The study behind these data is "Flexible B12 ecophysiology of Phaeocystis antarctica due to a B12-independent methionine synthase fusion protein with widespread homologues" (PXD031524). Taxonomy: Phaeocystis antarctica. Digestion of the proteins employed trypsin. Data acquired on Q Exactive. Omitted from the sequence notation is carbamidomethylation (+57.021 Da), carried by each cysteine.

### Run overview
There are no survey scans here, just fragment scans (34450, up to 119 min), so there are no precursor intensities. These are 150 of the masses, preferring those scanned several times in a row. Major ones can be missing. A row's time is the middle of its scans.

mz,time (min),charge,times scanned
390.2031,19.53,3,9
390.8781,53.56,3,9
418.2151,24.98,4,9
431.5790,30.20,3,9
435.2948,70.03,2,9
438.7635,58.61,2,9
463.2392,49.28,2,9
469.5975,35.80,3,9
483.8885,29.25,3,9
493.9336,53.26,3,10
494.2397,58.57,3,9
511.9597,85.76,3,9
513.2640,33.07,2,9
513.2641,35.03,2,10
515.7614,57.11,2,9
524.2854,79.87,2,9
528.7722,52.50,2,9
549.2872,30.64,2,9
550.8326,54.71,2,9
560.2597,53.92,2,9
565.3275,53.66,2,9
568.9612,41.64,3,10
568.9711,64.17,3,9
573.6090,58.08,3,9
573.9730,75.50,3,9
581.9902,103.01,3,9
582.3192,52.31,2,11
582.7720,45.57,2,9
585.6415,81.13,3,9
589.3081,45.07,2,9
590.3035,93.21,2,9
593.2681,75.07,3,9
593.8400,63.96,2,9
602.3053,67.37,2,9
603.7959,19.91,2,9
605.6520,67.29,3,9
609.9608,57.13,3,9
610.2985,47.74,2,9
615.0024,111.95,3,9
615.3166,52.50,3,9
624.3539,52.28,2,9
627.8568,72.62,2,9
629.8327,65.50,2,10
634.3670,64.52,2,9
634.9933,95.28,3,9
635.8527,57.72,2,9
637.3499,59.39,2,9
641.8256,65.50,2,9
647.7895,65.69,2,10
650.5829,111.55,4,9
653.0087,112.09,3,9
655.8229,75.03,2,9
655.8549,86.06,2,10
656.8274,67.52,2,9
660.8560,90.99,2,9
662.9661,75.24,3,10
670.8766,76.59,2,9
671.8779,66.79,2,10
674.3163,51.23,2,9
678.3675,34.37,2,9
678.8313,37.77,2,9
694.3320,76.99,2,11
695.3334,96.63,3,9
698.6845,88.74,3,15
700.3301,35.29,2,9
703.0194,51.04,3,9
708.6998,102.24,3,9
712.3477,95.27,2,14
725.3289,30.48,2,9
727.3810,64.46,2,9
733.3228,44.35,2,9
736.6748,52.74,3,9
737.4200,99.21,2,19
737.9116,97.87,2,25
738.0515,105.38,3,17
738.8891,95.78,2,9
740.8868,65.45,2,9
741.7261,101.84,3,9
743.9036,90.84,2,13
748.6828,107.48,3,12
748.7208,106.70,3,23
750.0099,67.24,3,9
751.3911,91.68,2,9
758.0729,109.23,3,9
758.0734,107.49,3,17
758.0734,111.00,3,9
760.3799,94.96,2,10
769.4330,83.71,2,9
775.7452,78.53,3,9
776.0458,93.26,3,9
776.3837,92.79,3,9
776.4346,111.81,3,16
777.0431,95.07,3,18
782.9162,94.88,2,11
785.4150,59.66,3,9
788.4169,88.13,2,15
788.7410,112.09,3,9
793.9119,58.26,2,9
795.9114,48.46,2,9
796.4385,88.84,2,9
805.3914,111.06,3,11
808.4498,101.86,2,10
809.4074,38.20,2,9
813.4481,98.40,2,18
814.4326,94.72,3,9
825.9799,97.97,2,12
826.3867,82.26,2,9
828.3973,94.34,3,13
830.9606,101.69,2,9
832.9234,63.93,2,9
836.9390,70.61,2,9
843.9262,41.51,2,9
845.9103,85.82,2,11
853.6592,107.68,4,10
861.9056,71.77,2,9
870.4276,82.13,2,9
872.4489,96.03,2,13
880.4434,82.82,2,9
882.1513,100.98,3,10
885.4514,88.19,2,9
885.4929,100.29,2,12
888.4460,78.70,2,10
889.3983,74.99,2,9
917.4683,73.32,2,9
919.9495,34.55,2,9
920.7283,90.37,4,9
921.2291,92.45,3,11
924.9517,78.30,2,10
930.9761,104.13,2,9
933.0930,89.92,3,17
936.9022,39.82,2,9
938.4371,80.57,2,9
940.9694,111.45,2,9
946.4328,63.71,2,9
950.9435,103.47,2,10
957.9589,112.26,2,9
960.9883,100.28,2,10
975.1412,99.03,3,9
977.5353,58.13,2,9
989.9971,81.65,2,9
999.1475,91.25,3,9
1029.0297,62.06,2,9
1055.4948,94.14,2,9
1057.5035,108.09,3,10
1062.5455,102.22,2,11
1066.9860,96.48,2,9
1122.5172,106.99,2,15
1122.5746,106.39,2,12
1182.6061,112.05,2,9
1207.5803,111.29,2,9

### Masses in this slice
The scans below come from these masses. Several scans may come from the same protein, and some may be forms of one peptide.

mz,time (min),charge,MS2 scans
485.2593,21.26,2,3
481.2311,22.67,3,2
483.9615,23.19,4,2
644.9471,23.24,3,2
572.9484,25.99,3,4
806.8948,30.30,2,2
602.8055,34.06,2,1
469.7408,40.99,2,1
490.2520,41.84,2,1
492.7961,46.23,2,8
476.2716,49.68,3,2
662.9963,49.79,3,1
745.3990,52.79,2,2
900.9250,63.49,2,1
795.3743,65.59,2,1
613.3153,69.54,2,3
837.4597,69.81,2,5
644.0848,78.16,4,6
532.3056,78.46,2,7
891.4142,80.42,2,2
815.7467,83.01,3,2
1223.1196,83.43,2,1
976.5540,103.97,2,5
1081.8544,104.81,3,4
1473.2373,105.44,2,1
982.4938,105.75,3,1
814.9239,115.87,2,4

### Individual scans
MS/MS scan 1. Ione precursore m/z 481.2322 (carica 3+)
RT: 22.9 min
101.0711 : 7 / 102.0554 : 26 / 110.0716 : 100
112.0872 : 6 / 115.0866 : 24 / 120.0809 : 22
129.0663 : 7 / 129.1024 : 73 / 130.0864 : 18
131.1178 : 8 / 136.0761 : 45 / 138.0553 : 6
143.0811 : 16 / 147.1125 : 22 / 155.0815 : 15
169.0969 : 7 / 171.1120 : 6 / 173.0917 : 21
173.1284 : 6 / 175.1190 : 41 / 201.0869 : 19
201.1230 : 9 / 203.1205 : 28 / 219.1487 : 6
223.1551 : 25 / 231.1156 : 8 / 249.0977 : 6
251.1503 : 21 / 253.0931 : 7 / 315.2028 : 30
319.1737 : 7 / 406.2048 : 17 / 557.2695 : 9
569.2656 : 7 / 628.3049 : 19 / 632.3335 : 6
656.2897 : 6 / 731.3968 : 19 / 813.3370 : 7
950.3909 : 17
Peak annotations: 110.0716 = imm H | 136.0761 = imm Y | 175.1190 = y1 | 102.0554 = imm E | 406.2048 = y4 | 950.3909 = y8 | 101.0711 = imm Q | 569.2656 = y5 | 319.1737 = y3 | 813.3370 = y7 | 656.2897 = y11-NH3 2+ | 112.0872 = imm R-NH3
Sequence: LQHIHDEYSSGR - 0.99
From: Tryptophan--tRNA ligase, cytoplasmic (PANT1444_LOCUS5447, A0A7S0E8S0)

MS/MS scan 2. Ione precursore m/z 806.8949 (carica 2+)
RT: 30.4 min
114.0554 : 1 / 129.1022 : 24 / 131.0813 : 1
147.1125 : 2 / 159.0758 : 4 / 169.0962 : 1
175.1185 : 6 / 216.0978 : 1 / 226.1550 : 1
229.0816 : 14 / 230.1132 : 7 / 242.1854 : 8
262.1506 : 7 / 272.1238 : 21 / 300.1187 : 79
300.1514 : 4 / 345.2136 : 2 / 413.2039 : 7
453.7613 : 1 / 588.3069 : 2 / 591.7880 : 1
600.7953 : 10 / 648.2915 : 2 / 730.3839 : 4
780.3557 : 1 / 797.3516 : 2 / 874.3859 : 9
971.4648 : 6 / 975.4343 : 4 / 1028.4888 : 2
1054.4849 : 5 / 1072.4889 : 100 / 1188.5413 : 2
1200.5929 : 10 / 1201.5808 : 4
Peak annotations: 1072.4889 = y9 | 300.1187 = b3 | 272.1238 = a3 | 229.0816 = b2 | 600.7953 = y10 2+ | 1200.5929 = y10 | 874.3859 = y7 | 242.1854 = int. LK | 262.1506 = y2 | 413.2039 = b4 | 175.1185 = y1 | 1054.4849 = y9-H2O | 975.4343 = y8 | 648.2915 = y5 | 226.1550 = int. KP | 114.0554 = b1 | 591.7880 = y10-H2O 2+
Sequence: [Acetyl]-ADALKPTPEQEESR - 0.99
From: NADH-cytochrome b5 reductase (PANT1444_LOCUS8937, A0A7S0EJI5)

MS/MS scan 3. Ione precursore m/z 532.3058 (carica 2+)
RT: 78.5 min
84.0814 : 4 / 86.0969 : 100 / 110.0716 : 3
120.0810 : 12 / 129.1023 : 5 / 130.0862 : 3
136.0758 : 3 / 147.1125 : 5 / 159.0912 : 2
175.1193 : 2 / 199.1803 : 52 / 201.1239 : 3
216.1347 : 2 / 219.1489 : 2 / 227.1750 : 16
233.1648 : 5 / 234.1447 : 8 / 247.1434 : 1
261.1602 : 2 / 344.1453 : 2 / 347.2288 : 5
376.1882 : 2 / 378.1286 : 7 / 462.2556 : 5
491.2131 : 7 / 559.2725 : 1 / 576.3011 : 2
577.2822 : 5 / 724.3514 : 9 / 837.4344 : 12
Peak annotations: 86.0969 = imm L/I | 199.1803 = a2 | 227.1750 = b2 | 837.4344 = y7 | 120.0810 = imm F | 724.3514 = y6 | 234.1447 = y2 | 378.1286 = int. FDD | 491.2131 = int. IFDD | 347.2288 = y3 | 129.1023 = y1-H2O | 233.1648 = int. IF-CO | 462.2556 = y4 | 577.2822 = y5 | 147.1125 = y1 | 84.0814 = imm K-NH3 | 130.0862 = y1-NH3 | 201.1239 = int. LS | 261.1602 = int. IF | 344.1453 = int. DDL | 216.1347 = y2-H2O | 376.1882 = int. IFD | 559.2725 = y5-H2O
Sequence: LIIFDDLSK - 0.99
From: ATP synthase subunit alpha (PANT1444_LOCUS12578, A0A7S0HS29)

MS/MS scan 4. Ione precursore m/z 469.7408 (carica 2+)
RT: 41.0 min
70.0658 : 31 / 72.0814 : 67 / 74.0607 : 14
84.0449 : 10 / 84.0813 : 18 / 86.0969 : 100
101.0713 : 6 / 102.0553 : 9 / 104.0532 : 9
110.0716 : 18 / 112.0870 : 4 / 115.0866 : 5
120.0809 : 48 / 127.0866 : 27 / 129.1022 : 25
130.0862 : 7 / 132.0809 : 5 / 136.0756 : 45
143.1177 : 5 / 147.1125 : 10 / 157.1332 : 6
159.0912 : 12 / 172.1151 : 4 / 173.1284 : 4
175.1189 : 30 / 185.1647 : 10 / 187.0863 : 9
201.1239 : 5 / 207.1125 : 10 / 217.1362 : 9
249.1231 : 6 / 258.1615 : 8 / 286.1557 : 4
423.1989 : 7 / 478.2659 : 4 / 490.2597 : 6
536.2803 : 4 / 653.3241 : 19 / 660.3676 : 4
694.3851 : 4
Peak annotations: 72.0814 = imm V | 136.0756 = imm Y | 175.1189 = y1 | 653.3241 = y5 | 74.0607 = imm T | 159.0912 = imm W | 258.1615 = a2 | 490.2597 = y4 | 286.1557 = b2 | 112.0870 = imm R-NH3
Sequence: VWYTVDR - 0.85 or something unlisted - 0.15
From: NADH-cytochrome b5 reductase (PANT1444_LOCUS8937, A0A7S0EJI5)

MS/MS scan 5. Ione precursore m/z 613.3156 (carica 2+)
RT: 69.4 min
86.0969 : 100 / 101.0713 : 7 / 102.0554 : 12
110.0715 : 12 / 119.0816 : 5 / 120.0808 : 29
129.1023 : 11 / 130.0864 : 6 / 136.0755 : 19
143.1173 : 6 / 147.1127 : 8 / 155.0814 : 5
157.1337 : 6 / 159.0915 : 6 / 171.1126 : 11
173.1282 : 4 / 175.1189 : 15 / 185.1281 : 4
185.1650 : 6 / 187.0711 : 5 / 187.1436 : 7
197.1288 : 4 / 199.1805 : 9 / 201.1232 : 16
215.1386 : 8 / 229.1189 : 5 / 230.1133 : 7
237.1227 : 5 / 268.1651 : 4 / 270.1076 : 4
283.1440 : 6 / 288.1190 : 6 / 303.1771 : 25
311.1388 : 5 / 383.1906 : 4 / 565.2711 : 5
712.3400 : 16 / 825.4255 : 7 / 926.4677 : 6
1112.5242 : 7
Peak annotations: 86.0969 = imm L/I | 120.0808 = imm F | 303.1771 = y2 | 712.3400 = y5 | 175.1189 = y1 | 102.0554 = imm E | 171.1126 = b2 | 215.1386 = int. TL | 187.1436 = int. TL-CO | 825.4255 = y6 | 101.0713 = imm Q | 926.4677 = y7 | 288.1190 = int. GET | 143.1173 = a2 | 187.0711 = int. GE | 565.2711 = y4 | 197.1288 = int. TL-H2O | 270.1076 = int. GET-H2O | 383.1906 = b4-H2O
Sequence: IGETLFFDQR - 0.99
From: Uncharacterized protein (PANT1444_LOCUS6715, A0A7S0HGI6)

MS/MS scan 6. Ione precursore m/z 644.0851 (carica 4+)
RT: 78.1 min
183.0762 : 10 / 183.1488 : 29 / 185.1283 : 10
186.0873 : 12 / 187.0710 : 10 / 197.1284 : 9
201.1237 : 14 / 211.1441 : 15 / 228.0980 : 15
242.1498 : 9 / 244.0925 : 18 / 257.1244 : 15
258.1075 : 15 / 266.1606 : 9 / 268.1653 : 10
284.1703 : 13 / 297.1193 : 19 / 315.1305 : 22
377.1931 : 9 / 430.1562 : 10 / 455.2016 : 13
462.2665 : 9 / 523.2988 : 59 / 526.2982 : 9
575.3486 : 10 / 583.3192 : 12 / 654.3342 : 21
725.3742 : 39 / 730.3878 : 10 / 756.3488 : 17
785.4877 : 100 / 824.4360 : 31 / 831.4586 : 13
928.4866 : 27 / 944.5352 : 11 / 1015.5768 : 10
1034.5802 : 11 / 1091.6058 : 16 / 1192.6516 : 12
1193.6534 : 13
Peak annotations: 523.2988 = y5 | 725.3742 = y7 | 824.4360 = y8 | 183.1488 = int. PI-CO | 315.1305 = b4 | 654.3342 = y6 | 297.1193 = b4-H2O | 244.0925 = b3 | 756.3488 = b9 | 1091.6058 = y11 | 211.1441 = int. PI | 258.1075 = int. ADA | 257.1244 = int. QQ | 284.1703 = y2 | 1193.6534 = y12 isotope | 186.0873 = int. AN | 1192.6516 = y12 | 1034.5802 = y10 | 268.1653 = int. GPI | 430.1562 = b5 | 187.0710 = int. DA | 185.1283 = int. AL | 266.1606 = y2-H2O | 377.1931 = int. PAAH | 242.1498 = int. QL
Sequence: AGDADAAALANAQQLTGPIVAMPAAHK - 0.90
From: 60S ribosomal protein L13 (PANT1444_LOCUS20532, A0A7S0I4P0)

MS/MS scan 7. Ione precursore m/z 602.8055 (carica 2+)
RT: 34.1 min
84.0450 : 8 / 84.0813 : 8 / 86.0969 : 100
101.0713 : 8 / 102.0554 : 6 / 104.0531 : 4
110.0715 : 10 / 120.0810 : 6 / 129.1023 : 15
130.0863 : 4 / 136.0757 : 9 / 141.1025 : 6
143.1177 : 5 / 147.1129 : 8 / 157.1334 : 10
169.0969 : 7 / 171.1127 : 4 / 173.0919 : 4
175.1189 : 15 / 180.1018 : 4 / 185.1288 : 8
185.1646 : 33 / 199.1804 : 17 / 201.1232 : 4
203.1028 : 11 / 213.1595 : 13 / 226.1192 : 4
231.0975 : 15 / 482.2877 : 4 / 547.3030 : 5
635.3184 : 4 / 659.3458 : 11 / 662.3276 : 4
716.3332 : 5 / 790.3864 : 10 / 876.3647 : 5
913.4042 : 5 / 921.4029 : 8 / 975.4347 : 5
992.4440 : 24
Peak annotations: 86.0969 = imm L/I | 129.1023 = y1-H2O | 136.0757 = imm Y | 84.0813 = imm K-NH3 | 147.1129 = y1 | 120.0810 = imm F | 130.0863 = y1-NH3 | 104.0531 = imm M
Sequence: TLAM[Oxidation]FAYMLK - 0.15 or TLAMFAYM[Oxidation]LK - 0.10 or IGPWNIFDDK - 0.05 or something unlisted - 0.70
From: Caffeoyl-CoA O-methyltransferase (PANT1444_LOCUS18174, A0A7S0HYF1), if the peptide is right

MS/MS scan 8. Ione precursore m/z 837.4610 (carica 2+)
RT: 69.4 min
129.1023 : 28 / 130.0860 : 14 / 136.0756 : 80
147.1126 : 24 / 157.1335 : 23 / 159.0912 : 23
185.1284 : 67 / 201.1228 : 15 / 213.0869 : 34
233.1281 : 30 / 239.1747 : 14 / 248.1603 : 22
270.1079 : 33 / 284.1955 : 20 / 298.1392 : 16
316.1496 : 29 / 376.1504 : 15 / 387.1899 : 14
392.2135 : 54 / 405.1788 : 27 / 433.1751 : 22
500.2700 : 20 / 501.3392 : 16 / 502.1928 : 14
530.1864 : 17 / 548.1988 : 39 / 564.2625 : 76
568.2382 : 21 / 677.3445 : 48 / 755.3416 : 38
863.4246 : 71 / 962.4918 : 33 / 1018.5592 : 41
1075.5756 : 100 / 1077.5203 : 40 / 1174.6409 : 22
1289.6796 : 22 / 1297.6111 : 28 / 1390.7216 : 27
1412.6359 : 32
Peak annotations: 1075.5756 = y10 | 136.0756 = imm Y | 185.1284 = b2 | 1018.5592 = y9 | 316.1496 = int. VTD | 129.1023 = y1-H2O | 1390.7216 = y13 | 147.1126 = y1 | 157.1335 = a2 | 1289.6796 = y12 | 1174.6409 = y11 | 284.1955 = b3 | 500.2700 = b5 | 501.3392 = y5 | 298.1392 = int. VTD-H2O | 201.1228 = y2-NH3 | 387.1899 = int. AVTD | 130.0860 = y1-NH3
Sequence: LAVTDVGPYQEGLLAK - 0.99
From: ATP synthase subunit alpha (PANT1444_LOCUS12578, A0A7S0HS29)
Further peaks fit a co-eluting peptide: YPDGYDVWLGDGSTK (2+), giving 248.1603 = y2 | 376.1504 = b3 | 392.2135 = y4 | 564.2625 = y6 | 677.3445 = y7 | 863.4246 = y8 | 962.4918 = y9 | 1077.5203 = y10 | 1297.6111 = y12 | 1412.6359 = y13

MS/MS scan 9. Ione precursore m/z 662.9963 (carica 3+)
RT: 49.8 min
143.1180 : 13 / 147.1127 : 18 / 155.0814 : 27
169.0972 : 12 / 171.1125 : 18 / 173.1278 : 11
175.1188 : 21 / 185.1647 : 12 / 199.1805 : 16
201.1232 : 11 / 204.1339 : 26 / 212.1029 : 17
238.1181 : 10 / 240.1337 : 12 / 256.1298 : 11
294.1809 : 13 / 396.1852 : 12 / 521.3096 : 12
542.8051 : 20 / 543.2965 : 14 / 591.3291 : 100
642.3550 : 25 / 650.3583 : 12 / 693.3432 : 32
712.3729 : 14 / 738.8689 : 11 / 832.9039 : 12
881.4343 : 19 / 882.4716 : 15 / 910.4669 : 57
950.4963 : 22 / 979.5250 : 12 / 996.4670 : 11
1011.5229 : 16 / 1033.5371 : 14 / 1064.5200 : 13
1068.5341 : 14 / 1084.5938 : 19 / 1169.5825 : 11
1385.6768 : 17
Peak annotations: 693.3432 = y12 2+ | 175.1188 = y1 | 171.1125 = b2 | 1385.6768 = y12 | 1011.5229 = y9 | 882.4716 = y8 | 712.3729 = y6 | 143.1180 = a2
Sequence: VATGCLPNYEAVHTEGIR - 0.90
From: Homoserine dehydrogenase (PANT1444_LOCUS21797, A0A7S0I664)

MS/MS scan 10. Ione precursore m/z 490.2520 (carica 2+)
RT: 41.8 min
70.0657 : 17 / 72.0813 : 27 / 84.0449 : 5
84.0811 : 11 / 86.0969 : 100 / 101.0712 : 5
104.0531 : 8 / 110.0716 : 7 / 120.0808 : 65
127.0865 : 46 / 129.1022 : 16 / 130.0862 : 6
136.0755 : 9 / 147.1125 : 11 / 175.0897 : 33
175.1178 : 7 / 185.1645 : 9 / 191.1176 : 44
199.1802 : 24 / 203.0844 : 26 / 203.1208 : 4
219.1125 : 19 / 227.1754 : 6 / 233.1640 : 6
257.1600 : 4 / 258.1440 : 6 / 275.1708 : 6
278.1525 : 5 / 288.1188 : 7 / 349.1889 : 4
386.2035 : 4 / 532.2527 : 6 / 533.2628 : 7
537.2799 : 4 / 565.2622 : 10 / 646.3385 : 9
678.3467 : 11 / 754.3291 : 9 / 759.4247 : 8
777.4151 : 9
Peak annotations: 86.0969 = imm L/I | 175.0897 = a2 | 72.0813 = imm V | 203.0844 = b2 | 129.1022 = y1-H2O | 147.1125 = y1 | 678.3467 = y6 | 84.0811 = imm K-NH3 | 565.2622 = y5 | 777.4151 = y7 | 104.0531 = imm M | 288.1188 = int. TDA | 130.0862 = y1-NH3 | 278.1525 = y2 | 349.1889 = y3
Sequence: AMVITDAMK - 0.99
From: 60S ribosomal protein L13 (PANT1444_LOCUS20532, A0A7S0I4P0)

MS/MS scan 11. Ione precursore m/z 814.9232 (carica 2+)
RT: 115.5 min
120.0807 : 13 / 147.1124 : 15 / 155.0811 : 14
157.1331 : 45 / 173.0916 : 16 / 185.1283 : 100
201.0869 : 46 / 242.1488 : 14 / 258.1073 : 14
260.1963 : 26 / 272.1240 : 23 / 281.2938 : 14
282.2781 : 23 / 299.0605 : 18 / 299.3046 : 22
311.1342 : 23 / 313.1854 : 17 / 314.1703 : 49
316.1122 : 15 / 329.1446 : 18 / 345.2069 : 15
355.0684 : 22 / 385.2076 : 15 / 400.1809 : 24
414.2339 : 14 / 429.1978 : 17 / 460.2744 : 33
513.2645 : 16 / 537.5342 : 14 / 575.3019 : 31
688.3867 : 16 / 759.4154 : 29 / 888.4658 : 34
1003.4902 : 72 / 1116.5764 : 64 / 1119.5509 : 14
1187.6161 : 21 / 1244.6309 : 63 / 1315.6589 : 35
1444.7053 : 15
Peak annotations: 185.1283 = b2 | 1003.4902 = y9 | 1116.5764 = y10 | 1244.6309 = y12 | 314.1703 = b3 | 201.0869 = int. AE | 157.1331 = a2 | 1315.6589 = y13 | 888.4658 = y8 | 460.2744 = y4 | 575.3019 = y5 | 759.4154 = y7 | 260.1963 = y2 | 272.1240 = int. AEA | 1187.6161 = y11 | 329.1446 = int. AEAG | 313.1854 = int. AGAL | 429.1978 = int. ALDE | 688.3867 = y6 | 173.0916 = int. AE-CO | 513.2645 = b6 | 1444.7053 = y14 | 147.1124 = y1 | 316.1122 = int. DEA | 385.2076 = b4 | 258.1073 = int. EAG | 242.1488 = int. GAL
Sequence: IAEAGALDEALDAELK - 0.99
From: ATP synthase subunit alpha (PANT1444_LOCUS12578, A0A7S0HS29)

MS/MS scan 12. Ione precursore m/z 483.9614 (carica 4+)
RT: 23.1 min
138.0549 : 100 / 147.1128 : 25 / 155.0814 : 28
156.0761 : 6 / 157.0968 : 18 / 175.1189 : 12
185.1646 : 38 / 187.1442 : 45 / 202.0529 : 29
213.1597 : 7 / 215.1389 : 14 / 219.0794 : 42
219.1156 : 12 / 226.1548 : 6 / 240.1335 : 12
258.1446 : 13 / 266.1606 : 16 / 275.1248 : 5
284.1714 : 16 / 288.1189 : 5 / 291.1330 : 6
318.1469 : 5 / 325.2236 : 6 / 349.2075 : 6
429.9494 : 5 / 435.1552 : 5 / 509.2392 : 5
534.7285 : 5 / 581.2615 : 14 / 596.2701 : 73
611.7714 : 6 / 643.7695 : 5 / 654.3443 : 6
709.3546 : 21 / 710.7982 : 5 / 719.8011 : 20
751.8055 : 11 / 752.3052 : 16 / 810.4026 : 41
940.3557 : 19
Peak annotations: 219.0794 = b2 | 155.0814 = b2-CH4SO | 147.1128 = y1 | 719.8011 = y12-CH4SO 2+ | 940.3557 = y7 | 752.3052 = y12 2+ isotope | 266.1606 = y2-H2O | 284.1714 = y2 | 581.2615 = y4 | 751.8055 = y12 2+ | 291.1330 = y4 2+ | 654.3443 = b7-CH4SO | 288.1189 = int. TDA | 435.1552 = int. CHH | 318.1469 = b3 | 643.7695 = y10 2+ | 534.7285 = y8 2+
Sequence: AM[Oxidation]VITDAM[Oxidation]KDEDCHHK - 0.99
From: 60S ribosomal protein L13 (PANT1444_LOCUS20532, A0A7S0I4P0)
Further peaks fit a co-eluting peptide: GVTISCTTK (2+), giving 157.0968 = b2 | 258.1446 = b3 | 349.2075 = y3 | 509.2392 = y4 | 596.2701 = y5 | 709.3546 = y6 | 810.4026 = y7

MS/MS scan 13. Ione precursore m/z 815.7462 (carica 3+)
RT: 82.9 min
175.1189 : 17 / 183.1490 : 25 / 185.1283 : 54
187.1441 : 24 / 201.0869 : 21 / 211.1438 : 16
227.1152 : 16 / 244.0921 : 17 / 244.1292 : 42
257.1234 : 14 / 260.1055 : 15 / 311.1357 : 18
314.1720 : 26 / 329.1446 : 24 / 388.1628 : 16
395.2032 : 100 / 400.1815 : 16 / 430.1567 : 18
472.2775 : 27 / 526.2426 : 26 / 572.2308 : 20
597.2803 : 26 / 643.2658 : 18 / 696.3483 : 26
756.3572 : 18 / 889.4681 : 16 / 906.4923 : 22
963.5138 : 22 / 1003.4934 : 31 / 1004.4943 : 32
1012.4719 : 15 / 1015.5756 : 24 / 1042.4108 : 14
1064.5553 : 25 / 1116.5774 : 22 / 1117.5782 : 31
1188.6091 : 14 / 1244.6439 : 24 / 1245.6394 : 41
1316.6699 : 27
Against scan 6, this peptide measures about 128.09 Da lighter. Recurring here: that scan's b3, b5 and b9. Shifted by that mass: that scan's y5 to 395.2032 (y4 here), y6 to 526.2426 (y5 here), y7 to 597.2803 (y6 here), y8 to 696.3483 (y7 here), y10 to 906.4923 (y9 here).
Peak annotations: 395.2032 = y4 | 597.2803 = y6 | 526.2426 = y5 | 696.3483 = y7 | 1064.5553 = y11 | 329.1446 = int. ADAA | 906.4923 = y9 | 963.5138 = y10 | 572.2308 = b7 | 643.2658 = b8 | 756.3572 = b9 | 430.1567 = b5 | 244.0921 = b3 | 227.1152 = y2 | 1012.4719 = b12 | 257.1234 = int. ANA
Sequence: AGDADAAALANAQQLTGPIVAMPAAH - 0.99
From: 60S ribosomal protein L13 (PANT1444_LOCUS20532, A0A7S0I4P0)

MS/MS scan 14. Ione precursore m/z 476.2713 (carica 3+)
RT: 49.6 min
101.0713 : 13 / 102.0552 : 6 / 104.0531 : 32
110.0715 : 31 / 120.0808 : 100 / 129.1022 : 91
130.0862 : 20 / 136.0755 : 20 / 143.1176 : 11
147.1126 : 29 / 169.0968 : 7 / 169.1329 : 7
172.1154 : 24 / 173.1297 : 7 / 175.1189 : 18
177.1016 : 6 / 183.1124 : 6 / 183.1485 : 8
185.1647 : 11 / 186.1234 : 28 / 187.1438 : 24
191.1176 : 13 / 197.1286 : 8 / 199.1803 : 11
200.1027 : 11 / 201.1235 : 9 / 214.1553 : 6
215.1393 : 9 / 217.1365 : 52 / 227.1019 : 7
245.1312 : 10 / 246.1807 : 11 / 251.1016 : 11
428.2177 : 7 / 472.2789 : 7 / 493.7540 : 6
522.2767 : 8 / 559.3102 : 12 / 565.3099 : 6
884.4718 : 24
Peak annotations: 129.1022 = y1-H2O | 217.1365 = a2 | 104.0531 = imm M | 147.1126 = y1 | 884.4718 = y8 | 130.0862 = y1-NH3 | 559.3102 = y5 | 246.1807 = y2 | 245.1312 = b2 | 472.2789 = y4 | 102.0552 = imm E
Sequence: MLLGKPLDSPEVK - 0.99
From: Uncharacterized protein (PANT1444_LOCUS8815, A0A7S0EL18)

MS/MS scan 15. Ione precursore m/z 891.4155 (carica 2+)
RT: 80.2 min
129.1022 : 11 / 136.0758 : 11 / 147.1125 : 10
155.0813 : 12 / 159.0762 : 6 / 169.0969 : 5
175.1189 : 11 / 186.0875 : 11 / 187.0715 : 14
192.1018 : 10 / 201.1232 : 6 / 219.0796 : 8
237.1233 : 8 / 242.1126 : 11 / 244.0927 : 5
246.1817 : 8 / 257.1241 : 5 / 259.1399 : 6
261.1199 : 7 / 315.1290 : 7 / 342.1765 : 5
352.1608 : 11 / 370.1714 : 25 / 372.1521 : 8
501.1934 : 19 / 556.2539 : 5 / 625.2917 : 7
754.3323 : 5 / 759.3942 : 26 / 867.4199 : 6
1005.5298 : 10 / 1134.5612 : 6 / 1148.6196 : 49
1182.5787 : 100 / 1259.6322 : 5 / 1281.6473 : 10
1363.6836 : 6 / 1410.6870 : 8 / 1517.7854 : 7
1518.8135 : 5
Peak annotations: 1182.5787 = y10 | 501.1934 = b5 | 187.0715 = b2 | 136.0758 = imm Y | 175.1189 = y1 | 186.0875 = int. GQ | 1281.6473 = y11 | 372.1521 = b4 | 1410.6870 = y12 | 315.1290 = int. GQE | 625.2917 = y5 | 867.4199 = y7 | 159.0762 = a2 | 244.0927 = b3 | 754.3323 = y6 | 169.0969 = int. PA | 257.1241 = int. AGQ
Sequence: DAGQEVPAFLEEASYR - 0.90
From: RNA helicase (PANT1444_LOCUS19038, A0A7S0I0N4)

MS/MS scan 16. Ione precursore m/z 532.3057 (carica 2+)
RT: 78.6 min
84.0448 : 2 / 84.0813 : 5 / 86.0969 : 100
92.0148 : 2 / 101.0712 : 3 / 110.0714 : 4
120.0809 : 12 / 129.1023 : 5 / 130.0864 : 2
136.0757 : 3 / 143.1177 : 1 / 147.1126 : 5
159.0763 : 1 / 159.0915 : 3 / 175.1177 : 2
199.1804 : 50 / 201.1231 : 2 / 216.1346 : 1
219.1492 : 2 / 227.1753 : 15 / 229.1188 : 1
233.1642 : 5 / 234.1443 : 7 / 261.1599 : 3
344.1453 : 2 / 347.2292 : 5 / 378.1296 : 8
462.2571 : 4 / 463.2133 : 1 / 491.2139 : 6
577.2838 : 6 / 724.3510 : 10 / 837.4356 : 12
The same precursor as scan 3 and at about the same time. Recurring here: scan 3's b2, y1, y2, y3, y4, y5, y6 and y7.
Peak annotations: 86.0969 = imm L/I | 199.1804 = a2 | 227.1753 = b2 | 837.4356 = y7 | 120.0809 = imm F | 724.3510 = y6 | 378.1296 = int. FDD | 234.1443 = y2 | 491.2139 = int. IFDD | 577.2838 = y5 | 347.2292 = y3 | 147.1126 = y1 | 233.1642 = int. IF-CO | 129.1023 = y1-H2O | 84.0813 = imm K-NH3 | 462.2571 = y4 | 261.1599 = int. IF | 344.1453 = int. DDL | 201.1231 = int. LS | 130.0864 = y1-NH3 | 216.1346 = y2-H2O | 229.1188 = int. DL
Sequence: LIIFDDLSK - 0.99
From: ATP synthase subunit alpha (PANT1444_LOCUS12578, A0A7S0HS29)

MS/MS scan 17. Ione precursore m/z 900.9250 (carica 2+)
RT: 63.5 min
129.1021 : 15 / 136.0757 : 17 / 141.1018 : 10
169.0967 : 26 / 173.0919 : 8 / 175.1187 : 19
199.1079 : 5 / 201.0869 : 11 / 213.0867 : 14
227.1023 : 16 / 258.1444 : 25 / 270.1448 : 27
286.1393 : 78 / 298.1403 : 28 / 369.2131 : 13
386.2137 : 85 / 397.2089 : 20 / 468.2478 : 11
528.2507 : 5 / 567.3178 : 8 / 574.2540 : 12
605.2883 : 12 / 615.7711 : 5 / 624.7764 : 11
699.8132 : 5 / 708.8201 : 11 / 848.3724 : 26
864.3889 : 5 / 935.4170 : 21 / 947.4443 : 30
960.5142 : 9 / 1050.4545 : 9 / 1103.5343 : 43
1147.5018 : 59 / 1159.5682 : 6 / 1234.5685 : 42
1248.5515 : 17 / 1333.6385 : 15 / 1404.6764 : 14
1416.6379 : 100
Peak annotations: 1416.6379 = y13 | 386.2137 = y3 | 286.1393 = b3 | 1147.5018 = y10 | 270.1448 = int. PAT | 169.0967 = int. PA | 258.1444 = a3 | 935.4170 = y8 | 175.1187 = y1 | 1248.5515 = y11 | 213.0867 = int. PD | 369.2131 = int. VPAT | 574.2540 = y10 2+ | 624.7764 = y11 2+ | 708.8201 = y13 2+ | 141.1018 = int. PA-CO | 1050.4545 = y9 | 173.0919 = int. AT | 699.8132 = y13-H2O 2+ | 864.3889 = y7 | 615.7711 = y11-H2O 2+ | 199.1079 = int. TP
Sequence: DGLVPATPDASEFDPNR - 0.99
From: LamG domain-containing protein (PANT1444_LOCUS3138, A0A7S0E362)

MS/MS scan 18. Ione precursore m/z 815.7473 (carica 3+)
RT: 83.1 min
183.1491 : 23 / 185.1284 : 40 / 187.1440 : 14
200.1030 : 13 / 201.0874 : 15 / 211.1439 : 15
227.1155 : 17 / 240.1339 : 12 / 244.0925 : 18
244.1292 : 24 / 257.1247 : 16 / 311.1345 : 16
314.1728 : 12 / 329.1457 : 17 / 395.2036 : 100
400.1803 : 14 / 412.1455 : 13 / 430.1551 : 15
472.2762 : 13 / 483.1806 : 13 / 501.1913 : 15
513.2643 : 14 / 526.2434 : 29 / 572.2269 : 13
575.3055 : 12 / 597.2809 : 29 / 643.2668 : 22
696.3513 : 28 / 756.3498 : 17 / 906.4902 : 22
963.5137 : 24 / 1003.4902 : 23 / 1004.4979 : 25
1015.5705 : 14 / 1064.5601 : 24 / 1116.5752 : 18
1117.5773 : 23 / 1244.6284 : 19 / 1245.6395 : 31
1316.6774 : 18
Same precursor as scan 13 and at about the same time. The peaks in common include that scan's y2, y4, y5, y6, y7, y9, y10 and y11.
Peak annotations: 395.2036 = y4 | 185.1284 = int. AL | 597.2809 = y6 | 526.2434 = y5 | 696.3513 = y7 | 1064.5601 = y11 | 963.5137 = y10 | 183.1491 = int. PI-CO | 906.4902 = y9 | 643.2668 = b8 | 244.0925 = b3 | 756.3498 = b9 | 329.1457 = int. ADAA | 227.1155 = y2 | 257.1247 = int. QQ | 501.1913 = b6 | 211.1439 = int. PI | 430.1551 = b5 | 572.2269 = b7 | 200.1030 = int. AQ | 412.1455 = b5-H2O | 483.1806 = b6-H2O | 240.1339 = int. PAA
Sequence: AGDADAAALANAQQLTGPIVAMPAAH - 0.99
From: 60S ribosomal protein L13 (PANT1444_LOCUS20532, A0A7S0I4P0)

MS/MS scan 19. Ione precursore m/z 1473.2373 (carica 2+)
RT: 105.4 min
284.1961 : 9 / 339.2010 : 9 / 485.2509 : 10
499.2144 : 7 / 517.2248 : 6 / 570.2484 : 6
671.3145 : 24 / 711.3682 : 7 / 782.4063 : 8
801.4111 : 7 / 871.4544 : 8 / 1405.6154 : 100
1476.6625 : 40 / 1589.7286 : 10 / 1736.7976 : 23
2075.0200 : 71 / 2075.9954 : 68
Peak annotations: 1405.6154 = y12 | 2075.0200 = y18 | 1476.6625 = y13 | 671.3145 = y5 | 1736.7976 = y15 | 1589.7286 = y14 | 485.2509 = y3 | 284.1961 = b3 | 339.2010 = int. PLQ | 782.4063 = b9-H2O | 871.4544 = b10 | 711.3682 = b8-H2O
Sequence: IVAATASDAAPLQFLAPYSGCAVGEYFR - 0.90
From: ATP synthase subunit alpha (PANT1444_LOCUS12578, A0A7S0HS29)

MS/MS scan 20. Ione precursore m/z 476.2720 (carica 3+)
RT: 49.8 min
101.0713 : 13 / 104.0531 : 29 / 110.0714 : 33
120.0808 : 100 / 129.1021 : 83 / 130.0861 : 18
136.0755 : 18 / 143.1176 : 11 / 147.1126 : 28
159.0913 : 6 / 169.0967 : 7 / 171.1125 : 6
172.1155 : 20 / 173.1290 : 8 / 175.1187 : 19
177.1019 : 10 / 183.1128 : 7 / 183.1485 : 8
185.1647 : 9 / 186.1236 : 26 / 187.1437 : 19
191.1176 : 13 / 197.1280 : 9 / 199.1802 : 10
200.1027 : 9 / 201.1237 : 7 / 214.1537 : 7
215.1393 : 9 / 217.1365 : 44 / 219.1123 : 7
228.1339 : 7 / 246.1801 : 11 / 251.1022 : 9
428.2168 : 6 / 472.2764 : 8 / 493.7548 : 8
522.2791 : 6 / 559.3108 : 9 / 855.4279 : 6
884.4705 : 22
Same precursor as scan 14 and at about the same time. Shared peaks include scan 14's y1, y2, y4, y5 and y8.
Peak annotations: 129.1021 = y1-H2O | 217.1365 = a2 | 104.0531 = imm M | 147.1126 = y1 | 884.4705 = y8 | 130.0861 = y1-NH3 | 246.1801 = y2 | 559.3108 = y5 | 472.2764 = y4
Sequence: MLLGKPLDSPEVK - 0.90
From: Uncharacterized protein (PANT1444_LOCUS8815, A0A7S0EL18)

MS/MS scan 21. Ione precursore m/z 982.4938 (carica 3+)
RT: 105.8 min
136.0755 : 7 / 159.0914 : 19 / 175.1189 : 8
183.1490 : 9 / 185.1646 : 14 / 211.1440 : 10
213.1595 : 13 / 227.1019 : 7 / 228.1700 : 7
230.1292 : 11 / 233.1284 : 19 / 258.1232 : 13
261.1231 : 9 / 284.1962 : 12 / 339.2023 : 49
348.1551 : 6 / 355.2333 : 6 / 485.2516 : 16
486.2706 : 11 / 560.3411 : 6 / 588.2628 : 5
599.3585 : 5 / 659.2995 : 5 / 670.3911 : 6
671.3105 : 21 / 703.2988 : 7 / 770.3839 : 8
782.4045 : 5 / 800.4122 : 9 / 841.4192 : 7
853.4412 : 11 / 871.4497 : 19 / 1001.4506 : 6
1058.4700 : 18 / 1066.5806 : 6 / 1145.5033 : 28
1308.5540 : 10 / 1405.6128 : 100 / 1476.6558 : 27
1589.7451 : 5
The same neutral mass as scan 19, at another charge and at about the same time. Recurring here: that scan's b3, b10, y3, y5, y12, y13 and y14.
Peak annotations: 1405.6128 = y12 | 339.2023 = int. PLQ | 1145.5033 = y10 | 1476.6558 = y13 | 671.3105 = y5 | 871.4497 = b10 | 233.1284 = int. PY-CO | 1058.4700 = y9 | 485.2516 = y3 | 185.1646 = a2 | 213.1595 = b2 | 284.1962 = b3 | 853.4412 = b10-H2O | 486.2706 = int. PLQF | 211.1440 = int. PL | 183.1490 = int. PL-CO | 261.1231 = int. PY | 800.4122 = b9 | 175.1189 = y1 | 770.3839 = y6 | 841.4192 = y7 | 136.0755 = imm Y | 348.1551 = int. PYS | 1001.4506 = y8 | 670.3911 = int. PLQFLA | 355.2333 = b4 | 782.4045 = b9-H2O | 599.3585 = int. PLQFL | 1589.7451 = y14
Sequence: IVAATASDAAPLQFLAPYSGCAVGEYFR - 0.99
From: ATP synthase subunit alpha (PANT1444_LOCUS12578, A0A7S0HS29)

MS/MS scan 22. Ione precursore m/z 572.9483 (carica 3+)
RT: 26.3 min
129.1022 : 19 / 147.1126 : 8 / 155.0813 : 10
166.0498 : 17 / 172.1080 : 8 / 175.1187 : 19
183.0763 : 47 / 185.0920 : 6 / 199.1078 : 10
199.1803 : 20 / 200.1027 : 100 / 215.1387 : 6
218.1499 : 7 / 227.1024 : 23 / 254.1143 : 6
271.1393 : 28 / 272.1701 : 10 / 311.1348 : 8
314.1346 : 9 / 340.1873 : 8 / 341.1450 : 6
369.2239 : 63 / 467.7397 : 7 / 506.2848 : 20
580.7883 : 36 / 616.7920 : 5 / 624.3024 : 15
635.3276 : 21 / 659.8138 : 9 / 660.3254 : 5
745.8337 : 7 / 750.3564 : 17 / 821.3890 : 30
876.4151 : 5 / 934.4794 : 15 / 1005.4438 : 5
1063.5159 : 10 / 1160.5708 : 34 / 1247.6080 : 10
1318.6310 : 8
Peak annotations: 200.1027 = b2 | 369.2239 = y3 | 183.0763 = b2-NH3 | 580.7883 = y10 2+ | 1160.5708 = y10 | 821.3890 = y7 | 271.1393 = b3 | 227.1024 = int. PE | 635.3276 = y5 | 506.2848 = y4 | 175.1187 = y1 | 750.3564 = y6 | 934.4794 = y8 | 624.3024 = y11 2+ | 1063.5159 = y9 | 199.1078 = int. PE-CO | 272.1701 = y2 | 1247.6080 = y11 | 659.8138 = y12 2+ | 314.1346 = int. SPE | 1318.6310 = y12 | 340.1873 = int. PEI | 172.1080 = a2 | 467.7397 = y8 2+ | 254.1143 = b3-NH3 | 185.0920 = int. SP
Sequence: AQAQASPEIADEHPPR - 0.99
From: Caffeoyl-CoA O-methyltransferase (PANT1444_LOCUS18174, A0A7S0HYF1)

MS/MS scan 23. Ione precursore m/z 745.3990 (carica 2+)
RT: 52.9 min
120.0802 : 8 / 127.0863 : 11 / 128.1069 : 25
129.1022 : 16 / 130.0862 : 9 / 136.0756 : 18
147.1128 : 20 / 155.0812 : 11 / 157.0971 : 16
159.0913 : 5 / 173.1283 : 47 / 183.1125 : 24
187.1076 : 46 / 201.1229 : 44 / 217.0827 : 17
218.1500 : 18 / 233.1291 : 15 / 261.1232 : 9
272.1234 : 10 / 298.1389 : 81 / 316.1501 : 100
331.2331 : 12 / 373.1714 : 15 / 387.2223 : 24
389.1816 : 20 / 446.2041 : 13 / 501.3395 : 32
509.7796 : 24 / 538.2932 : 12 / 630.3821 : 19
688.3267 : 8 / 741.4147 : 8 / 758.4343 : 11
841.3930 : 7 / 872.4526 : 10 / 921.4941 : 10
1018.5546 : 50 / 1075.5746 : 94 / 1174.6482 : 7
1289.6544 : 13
Relative to scan 8, the neutral mass is about 184.12 Da lighter. Recurring here: that scan's y1, y5, y9, y10, y11 and y12. Shifted by that mass: scan 8's b5 to 316.1501 (b3 here).
Peak annotations: 316.1501 = b3 | 1075.5746 = y10 | 298.1389 = b3-H2O | 1018.5546 = y9 | 173.1283 = a2 | 201.1229 = b2 | 501.3395 = y5 | 183.1125 = b2-H2O | 509.7796 = y9 2+ | 389.1816 = int. PYQ | 147.1128 = y1 | 630.3821 = y6 | 218.1500 = y2 | 136.0756 = imm Y | 217.0827 = int. TD | 129.1022 = y1-H2O | 157.0971 = int. VG | 373.1714 = int. TDVG | 233.1291 = int. PY-CO | 1289.6544 = y12 | 446.2041 = int. GPYQ | 331.2331 = y3 | 538.2932 = y10 2+ | 155.0812 = int. GP | 127.0863 = int. GP-CO | 758.4343 = y7 | 272.1234 = int. DVG | 921.4941 = y8 | 261.1232 = int. PY | 130.0862 = y1-NH3 | 688.3267 = int. PYQEGL | 741.4147 = y7-NH3 | 1174.6482 = y11
Sequence: VTDVGPYQEGLLAK - 0.99
From: ATP synthase subunit alpha (PANT1444_LOCUS12578, A0A7S0HS29)

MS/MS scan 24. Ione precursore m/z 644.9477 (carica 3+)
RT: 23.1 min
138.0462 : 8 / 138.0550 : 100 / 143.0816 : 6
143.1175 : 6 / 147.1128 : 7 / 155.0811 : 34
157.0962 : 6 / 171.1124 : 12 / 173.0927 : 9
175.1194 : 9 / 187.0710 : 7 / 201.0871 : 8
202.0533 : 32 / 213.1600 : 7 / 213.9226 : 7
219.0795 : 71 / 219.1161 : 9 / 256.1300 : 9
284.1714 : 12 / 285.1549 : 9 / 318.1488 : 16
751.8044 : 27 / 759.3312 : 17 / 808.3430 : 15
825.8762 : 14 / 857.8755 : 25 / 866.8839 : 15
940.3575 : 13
Same neutral mass as scan 12, in a different charge state and at about the same time. Shared peaks include that scan's b2, b3, y1, y2, y7 and y12 2+.
Peak annotations: 219.0795 = b2 | 155.0811 = b2-CH4SO | 751.8044 = y12 2+ | 857.8755 = y14 2+ | 318.1488 = b3 | 808.3430 = y13 2+ | 825.8762 = y14-CH4SO 2+ | 940.3575 = y7 | 284.1714 = y2 | 147.1128 = y1
Sequence: AM[Oxidation]VITDAM[Oxidation]KDEDCHHK - 0.90
From: 60S ribosomal protein L13 (PANT1444_LOCUS20532, A0A7S0I4P0)

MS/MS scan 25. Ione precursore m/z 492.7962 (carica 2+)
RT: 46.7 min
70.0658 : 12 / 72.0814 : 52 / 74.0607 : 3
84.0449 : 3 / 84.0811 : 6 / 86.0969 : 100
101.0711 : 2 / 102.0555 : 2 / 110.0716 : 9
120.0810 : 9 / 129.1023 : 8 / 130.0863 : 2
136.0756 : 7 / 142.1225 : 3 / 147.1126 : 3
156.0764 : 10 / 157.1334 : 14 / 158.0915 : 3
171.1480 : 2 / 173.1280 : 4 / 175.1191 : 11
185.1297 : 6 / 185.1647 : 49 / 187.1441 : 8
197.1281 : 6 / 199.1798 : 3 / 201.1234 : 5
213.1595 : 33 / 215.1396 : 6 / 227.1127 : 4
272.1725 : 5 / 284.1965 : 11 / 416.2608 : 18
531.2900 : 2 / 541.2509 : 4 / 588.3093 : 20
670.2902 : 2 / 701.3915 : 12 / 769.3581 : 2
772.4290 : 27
Peak annotations: 86.0969 = imm L/I | 72.0814 = imm V | 185.1647 = a2 | 213.1595 = b2 | 772.4290 = y8 | 588.3093 = y6 | 416.2608 = y4 | 157.1334 = int. LA-CO | 701.3915 = y7 | 175.1191 = y1 | 284.1965 = b3 | 185.1297 = int. LA | 158.0915 = y1-NH3 | 531.2900 = y5
Sequence: VLAIGDGIAR - 0.99
From: ATP synthase subunit alpha (PANT1444_LOCUS12578, A0A7S0HS29)

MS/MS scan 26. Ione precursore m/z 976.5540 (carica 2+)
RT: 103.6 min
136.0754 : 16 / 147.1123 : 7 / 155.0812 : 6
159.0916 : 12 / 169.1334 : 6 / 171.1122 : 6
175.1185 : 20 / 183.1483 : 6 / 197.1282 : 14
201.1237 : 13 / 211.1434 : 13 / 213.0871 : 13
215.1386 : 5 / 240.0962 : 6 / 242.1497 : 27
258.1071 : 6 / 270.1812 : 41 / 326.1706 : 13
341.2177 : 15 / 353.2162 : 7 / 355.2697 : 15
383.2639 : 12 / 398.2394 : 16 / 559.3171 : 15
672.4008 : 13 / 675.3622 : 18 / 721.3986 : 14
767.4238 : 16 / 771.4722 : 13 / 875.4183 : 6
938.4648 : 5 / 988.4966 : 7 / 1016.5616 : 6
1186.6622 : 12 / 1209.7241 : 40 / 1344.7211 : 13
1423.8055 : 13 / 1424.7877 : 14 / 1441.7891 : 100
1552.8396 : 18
Peak annotations: 1441.7891 = y14 | 270.1812 = b3 | 242.1497 = int. IQ | 675.3622 = y6 | 1552.8396 = y15-NH3 | 355.2697 = a4 | 721.3986 = y14 2+ | 1344.7211 = y13 | 383.2639 = b4 | 1186.6622 = y11 | 147.1123 = y1 | 171.1122 = int. GI | 155.0812 = int. PG | 1016.5616 = y9
Sequence: VGIIQPGTGIELVLNEATK - 0.90
From: Uncharacterized protein (PANT1444_LOCUS8815, A0A7S0EL18)

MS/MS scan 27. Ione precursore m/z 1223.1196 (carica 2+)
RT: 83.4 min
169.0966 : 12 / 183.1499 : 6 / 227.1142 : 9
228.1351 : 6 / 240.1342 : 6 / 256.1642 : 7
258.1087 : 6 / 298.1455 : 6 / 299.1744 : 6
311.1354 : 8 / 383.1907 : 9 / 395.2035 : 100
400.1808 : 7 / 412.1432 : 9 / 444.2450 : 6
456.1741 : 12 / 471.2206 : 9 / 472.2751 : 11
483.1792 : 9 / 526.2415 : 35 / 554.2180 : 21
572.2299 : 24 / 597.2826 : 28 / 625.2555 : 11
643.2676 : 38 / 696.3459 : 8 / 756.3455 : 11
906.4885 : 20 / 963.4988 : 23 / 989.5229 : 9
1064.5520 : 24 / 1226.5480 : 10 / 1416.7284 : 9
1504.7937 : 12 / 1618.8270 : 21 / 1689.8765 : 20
Same neutral mass as scan 18, in a different charge state and at about the same time. Recurring here: scan 18's y2, y4, y5, y6, y7, y9, y10 and y11.
Peak annotations: 395.2035 = y4 | 643.2676 = b8 | 526.2415 = y5 | 597.2826 = y6 | 1064.5520 = y11 | 572.2299 = b7 | 963.4988 = y10 | 554.2180 = b7-H2O | 1618.8270 = y16 | 906.4885 = y9 | 1689.8765 = y17 | 1504.7937 = y15 | 169.0966 = int. PA | 625.2555 = b8-H2O | 756.3455 = b9 | 227.1142 = y2 | 483.1792 = b6-H2O | 1416.7284 = y14-NH3 | 412.1432 = b5-H2O | 696.3459 = y7 | 256.1642 = int. AAL | 298.1455 = y3 | 240.1342 = int. PAA | 258.1087 = int. ADA
Sequence: AGDADAAALANAQQLTGPIVAMPAAH - 0.99
From: 60S ribosomal protein L13 (PANT1444_LOCUS20532, A0A7S0I4P0)

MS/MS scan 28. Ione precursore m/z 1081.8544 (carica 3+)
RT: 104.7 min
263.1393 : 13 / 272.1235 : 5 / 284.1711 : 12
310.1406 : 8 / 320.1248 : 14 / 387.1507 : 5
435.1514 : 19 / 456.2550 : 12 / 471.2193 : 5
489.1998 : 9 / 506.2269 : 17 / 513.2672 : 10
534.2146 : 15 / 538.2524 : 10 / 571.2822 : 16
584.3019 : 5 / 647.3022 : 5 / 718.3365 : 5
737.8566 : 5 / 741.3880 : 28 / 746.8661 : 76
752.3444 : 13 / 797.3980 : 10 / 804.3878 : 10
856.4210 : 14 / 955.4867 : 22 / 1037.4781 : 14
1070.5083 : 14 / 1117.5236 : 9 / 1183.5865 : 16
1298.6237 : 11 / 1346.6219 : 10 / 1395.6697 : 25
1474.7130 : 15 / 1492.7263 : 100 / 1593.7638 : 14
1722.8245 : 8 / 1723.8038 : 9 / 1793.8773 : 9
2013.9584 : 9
Peak annotations: 1492.7263 = y14 | 746.8661 = y14 2+ | 741.3880 = y7 | 1395.6697 = y13 | 955.4867 = y9 | 435.1514 = b4 | 506.2269 = a5 | 571.2822 = y5 | 1183.5865 = y11 | 534.2146 = b5 | 1474.7130 = y14-H2O | 320.1248 = b3 | 1070.5083 = y10 | 1593.7638 = y15 | 856.4210 = y8 | 284.1711 = y2 | 456.2550 = y4 | 1298.6237 = y12 | 538.2524 = int. PPDLD | 797.3980 = y15 2+ | 2013.9584 = y19 | 1117.5236 = b11 | 1793.8773 = y17 | 1722.8245 = y16 | 310.1406 = int. PPD | 737.8566 = y14-H2O 2+ | 647.3022 = b6 | 387.1507 = int. DVDG | 718.3365 = b7 | 272.1235 = int. AEA
Sequence: GFDDVLAEAQALGYAETPPDLDVDGIDTAHK - 0.99
From: Homoserine dehydrogenase (PANT1444_LOCUS21797, A0A7S0I664)

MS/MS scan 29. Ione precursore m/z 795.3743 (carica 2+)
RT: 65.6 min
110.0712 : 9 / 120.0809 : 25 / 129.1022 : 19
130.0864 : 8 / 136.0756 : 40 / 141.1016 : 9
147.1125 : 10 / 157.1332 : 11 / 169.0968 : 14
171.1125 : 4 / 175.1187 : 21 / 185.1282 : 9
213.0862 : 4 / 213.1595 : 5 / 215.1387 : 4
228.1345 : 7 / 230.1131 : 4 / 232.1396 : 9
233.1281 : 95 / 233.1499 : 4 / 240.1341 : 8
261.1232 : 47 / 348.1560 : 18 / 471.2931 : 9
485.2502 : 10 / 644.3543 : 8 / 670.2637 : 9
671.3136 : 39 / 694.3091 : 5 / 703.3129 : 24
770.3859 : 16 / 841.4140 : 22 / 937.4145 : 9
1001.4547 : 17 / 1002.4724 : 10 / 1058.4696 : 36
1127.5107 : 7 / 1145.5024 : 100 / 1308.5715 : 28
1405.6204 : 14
Against scan 21, the neutral mass is about 1355.73 Da lighter. Recurring here: scan 21's y3, y5, y6, y7, y8, y9, y10 and y12.
Peak annotations: 1145.5024 = y10 | 233.1281 = int. PY-CO | 261.1232 = int. PY | 136.0756 = imm Y | 671.3136 = y5 | 1058.4696 = y9 | 1308.5715 = y11 | 120.0809 = imm F | 703.3129 = y12 2+ | 841.4140 = y7 | 175.1187 = y1 | 348.1560 = int. PYS | 1001.4547 = y8 | 770.3859 = y6 | 1405.6204 = y12 | 169.0968 = int. AP | 157.1332 = a2 | 485.2502 = y3 | 141.1016 = int. AP-CO | 185.1282 = b2 | 228.1345 = int. AVG | 694.3091 = y12-H2O 2+ | 171.1125 = int. AV
Sequence: LAPYSGCAVGEYFR - 0.99
From: ATP synthase subunit alpha (PANT1444_LOCUS12578, A0A7S0HS29)

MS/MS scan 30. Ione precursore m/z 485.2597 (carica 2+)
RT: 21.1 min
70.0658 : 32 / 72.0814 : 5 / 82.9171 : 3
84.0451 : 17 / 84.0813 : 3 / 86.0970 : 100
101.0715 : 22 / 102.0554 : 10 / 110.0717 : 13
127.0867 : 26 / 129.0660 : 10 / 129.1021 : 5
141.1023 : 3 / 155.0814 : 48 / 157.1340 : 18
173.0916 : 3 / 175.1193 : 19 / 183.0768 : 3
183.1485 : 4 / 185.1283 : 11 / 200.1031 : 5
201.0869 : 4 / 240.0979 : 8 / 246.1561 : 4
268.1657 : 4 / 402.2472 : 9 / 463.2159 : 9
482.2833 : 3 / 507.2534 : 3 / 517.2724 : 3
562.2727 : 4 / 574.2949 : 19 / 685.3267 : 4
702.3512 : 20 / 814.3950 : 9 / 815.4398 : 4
Peak annotations: 86.0970 = imm L/I | 155.0814 = b2 | 70.0658 = imm P | 127.0867 = a2 | 101.0715 = imm Q | 702.3512 = y6 | 175.1193 = y1 | 574.2949 = y5 | 84.0451 = imm Q-NH3 | 402.2472 = y3 | 72.0814 = imm V | 815.4398 = y7 | 268.1657 = b3 | 685.3267 = y6-NH3 | 517.2724 = y4
Sequence: GPIQGDVQR - 0.99
From: ATP synthase subunit alpha (PANT1444_LOCUS12578, A0A7S0HS29)

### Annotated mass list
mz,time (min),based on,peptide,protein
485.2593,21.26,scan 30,GPIQGDVQR,ATP synthase subunit alpha (A0A7S0HS29)
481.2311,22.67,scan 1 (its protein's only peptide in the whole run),LQHIHDEYSSGR,"Tryptophan--tRNA ligase, cytoplasmic (A0A7S0E8S0) (rests on one peptide)"
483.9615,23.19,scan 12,AM[Oxidation]VITDAM[Oxidation]KDEDCHHK,60S ribosomal protein L13 (A0A7S0I4P0)
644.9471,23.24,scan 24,AM[Oxidation]VITDAM[Oxidation]KDEDCHHK,60S ribosomal protein L13 (A0A7S0I4P0)
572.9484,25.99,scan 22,AQAQASPEIADEHPPR,Caffeoyl-CoA O-methyltransferase (A0A7S0HYF1)
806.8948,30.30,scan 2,[Acetyl]-ADALKPTPEQEESR,NADH-cytochrome b5 reductase (A0A7S0EJI5)
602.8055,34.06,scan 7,TLAM[Oxidation]FAYMLK (only a guess),"Caffeoyl-CoA O-methyltransferase (A0A7S0HYF1), if the peptide is right"
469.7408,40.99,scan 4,VWYTVDR,NADH-cytochrome b5 reductase (A0A7S0EJI5)
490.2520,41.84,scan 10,AMVITDAMK,60S ribosomal protein L13 (A0A7S0I4P0)
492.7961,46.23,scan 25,VLAIGDGIAR,ATP synthase subunit alpha (A0A7S0HS29)
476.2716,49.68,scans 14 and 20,MLLGKPLDSPEVK,Uncharacterized protein (A0A7S0EL18)
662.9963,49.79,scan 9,VATGCLPNYEAVHTEGIR,Homoserine dehydrogenase (A0A7S0I664)
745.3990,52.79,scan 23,VTDVGPYQEGLLAK,ATP synthase subunit alpha (A0A7S0HS29)
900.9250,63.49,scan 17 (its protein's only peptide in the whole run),DGLVPATPDASEFDPNR,LamG domain-containing protein (A0A7S0E362) (rests on one peptide)
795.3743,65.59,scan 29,LAPYSGCAVGEYFR,ATP synthase subunit alpha (A0A7S0HS29)
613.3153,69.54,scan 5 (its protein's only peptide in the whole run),IGETLFFDQR,Uncharacterized protein (A0A7S0HGI6) (rests on one peptide)
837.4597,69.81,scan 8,LAVTDVGPYQEGLLAK,ATP synthase subunit alpha (A0A7S0HS29)
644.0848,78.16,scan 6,AGDADAAALANAQQLTGPIVAMPAAHK,60S ribosomal protein L13 (A0A7S0I4P0)
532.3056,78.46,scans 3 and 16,LIIFDDLSK,ATP synthase subunit alpha (A0A7S0HS29)
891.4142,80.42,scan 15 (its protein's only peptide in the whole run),DAGQEVPAFLEEASYR,RNA helicase (A0A7S0I0N4) (rests on one peptide)
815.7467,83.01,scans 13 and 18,AGDADAAALANAQQLTGPIVAMPAAH,60S ribosomal protein L13 (A0A7S0I4P0)
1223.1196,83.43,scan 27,AGDADAAALANAQQLTGPIVAMPAAH,60S ribosomal protein L13 (A0A7S0I4P0)
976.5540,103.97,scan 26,VGIIQPGTGIELVLNEATK,Uncharacterized protein (A0A7S0EL18)
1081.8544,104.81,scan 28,GFDDVLAEAQALGYAETPPDLDVDGIDTAHK,Homoserine dehydrogenase (A0A7S0I664)
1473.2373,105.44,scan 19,IVAATASDAAPLQFLAPYSGCAVGEYFR,ATP synthase subunit alpha (A0A7S0HS29)
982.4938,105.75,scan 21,IVAATASDAAPLQFLAPYSGCAVGEYFR,ATP synthase subunit alpha (A0A7S0HS29)
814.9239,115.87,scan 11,IAEAGALDEALDAELK,ATP synthase subunit alpha (A0A7S0HS29)

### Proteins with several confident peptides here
- Scans 2 and 4: 2 peptides of NADH-cytochrome b5 reductase (PANT1444_LOCUS8937, A0A7S0EJI5). These scans cover residues 2-15 and 272-278 of its 338 residues.
- Scans 3, 8, 11, 16, 19, 21, 23, 25, 29 and 30: 8 peptides of ATP synthase subunit alpha (PANT1444_LOCUS12578, A0A7S0HS29). These scans cover residues 82-91, 170-178, 283-310, 317-325, 508-523 and 535-550 of its 565 residues.
- Scans 6, 10, 12, 13, 18, 24 and 27: 4 peptides of 60S ribosomal protein L13 (PANT1444_LOCUS20532, A0A7S0I4P0). These scans cover residues 150-176 and 180-195 of its 220 residues.
- Scans 9 and 28: 2 peptides of Homoserine dehydrogenase (PANT1444_LOCUS21797, A0A7S0I664). These scans cover residues 186-216 and 223-240 of its 270 residues.
- Scans 14, 20 and 26: 2 peptides of Uncharacterized protein (PANT1444_LOCUS8815, A0A7S0EL18). These scans cover residues 29-47 and 85-97 of its 720 residues.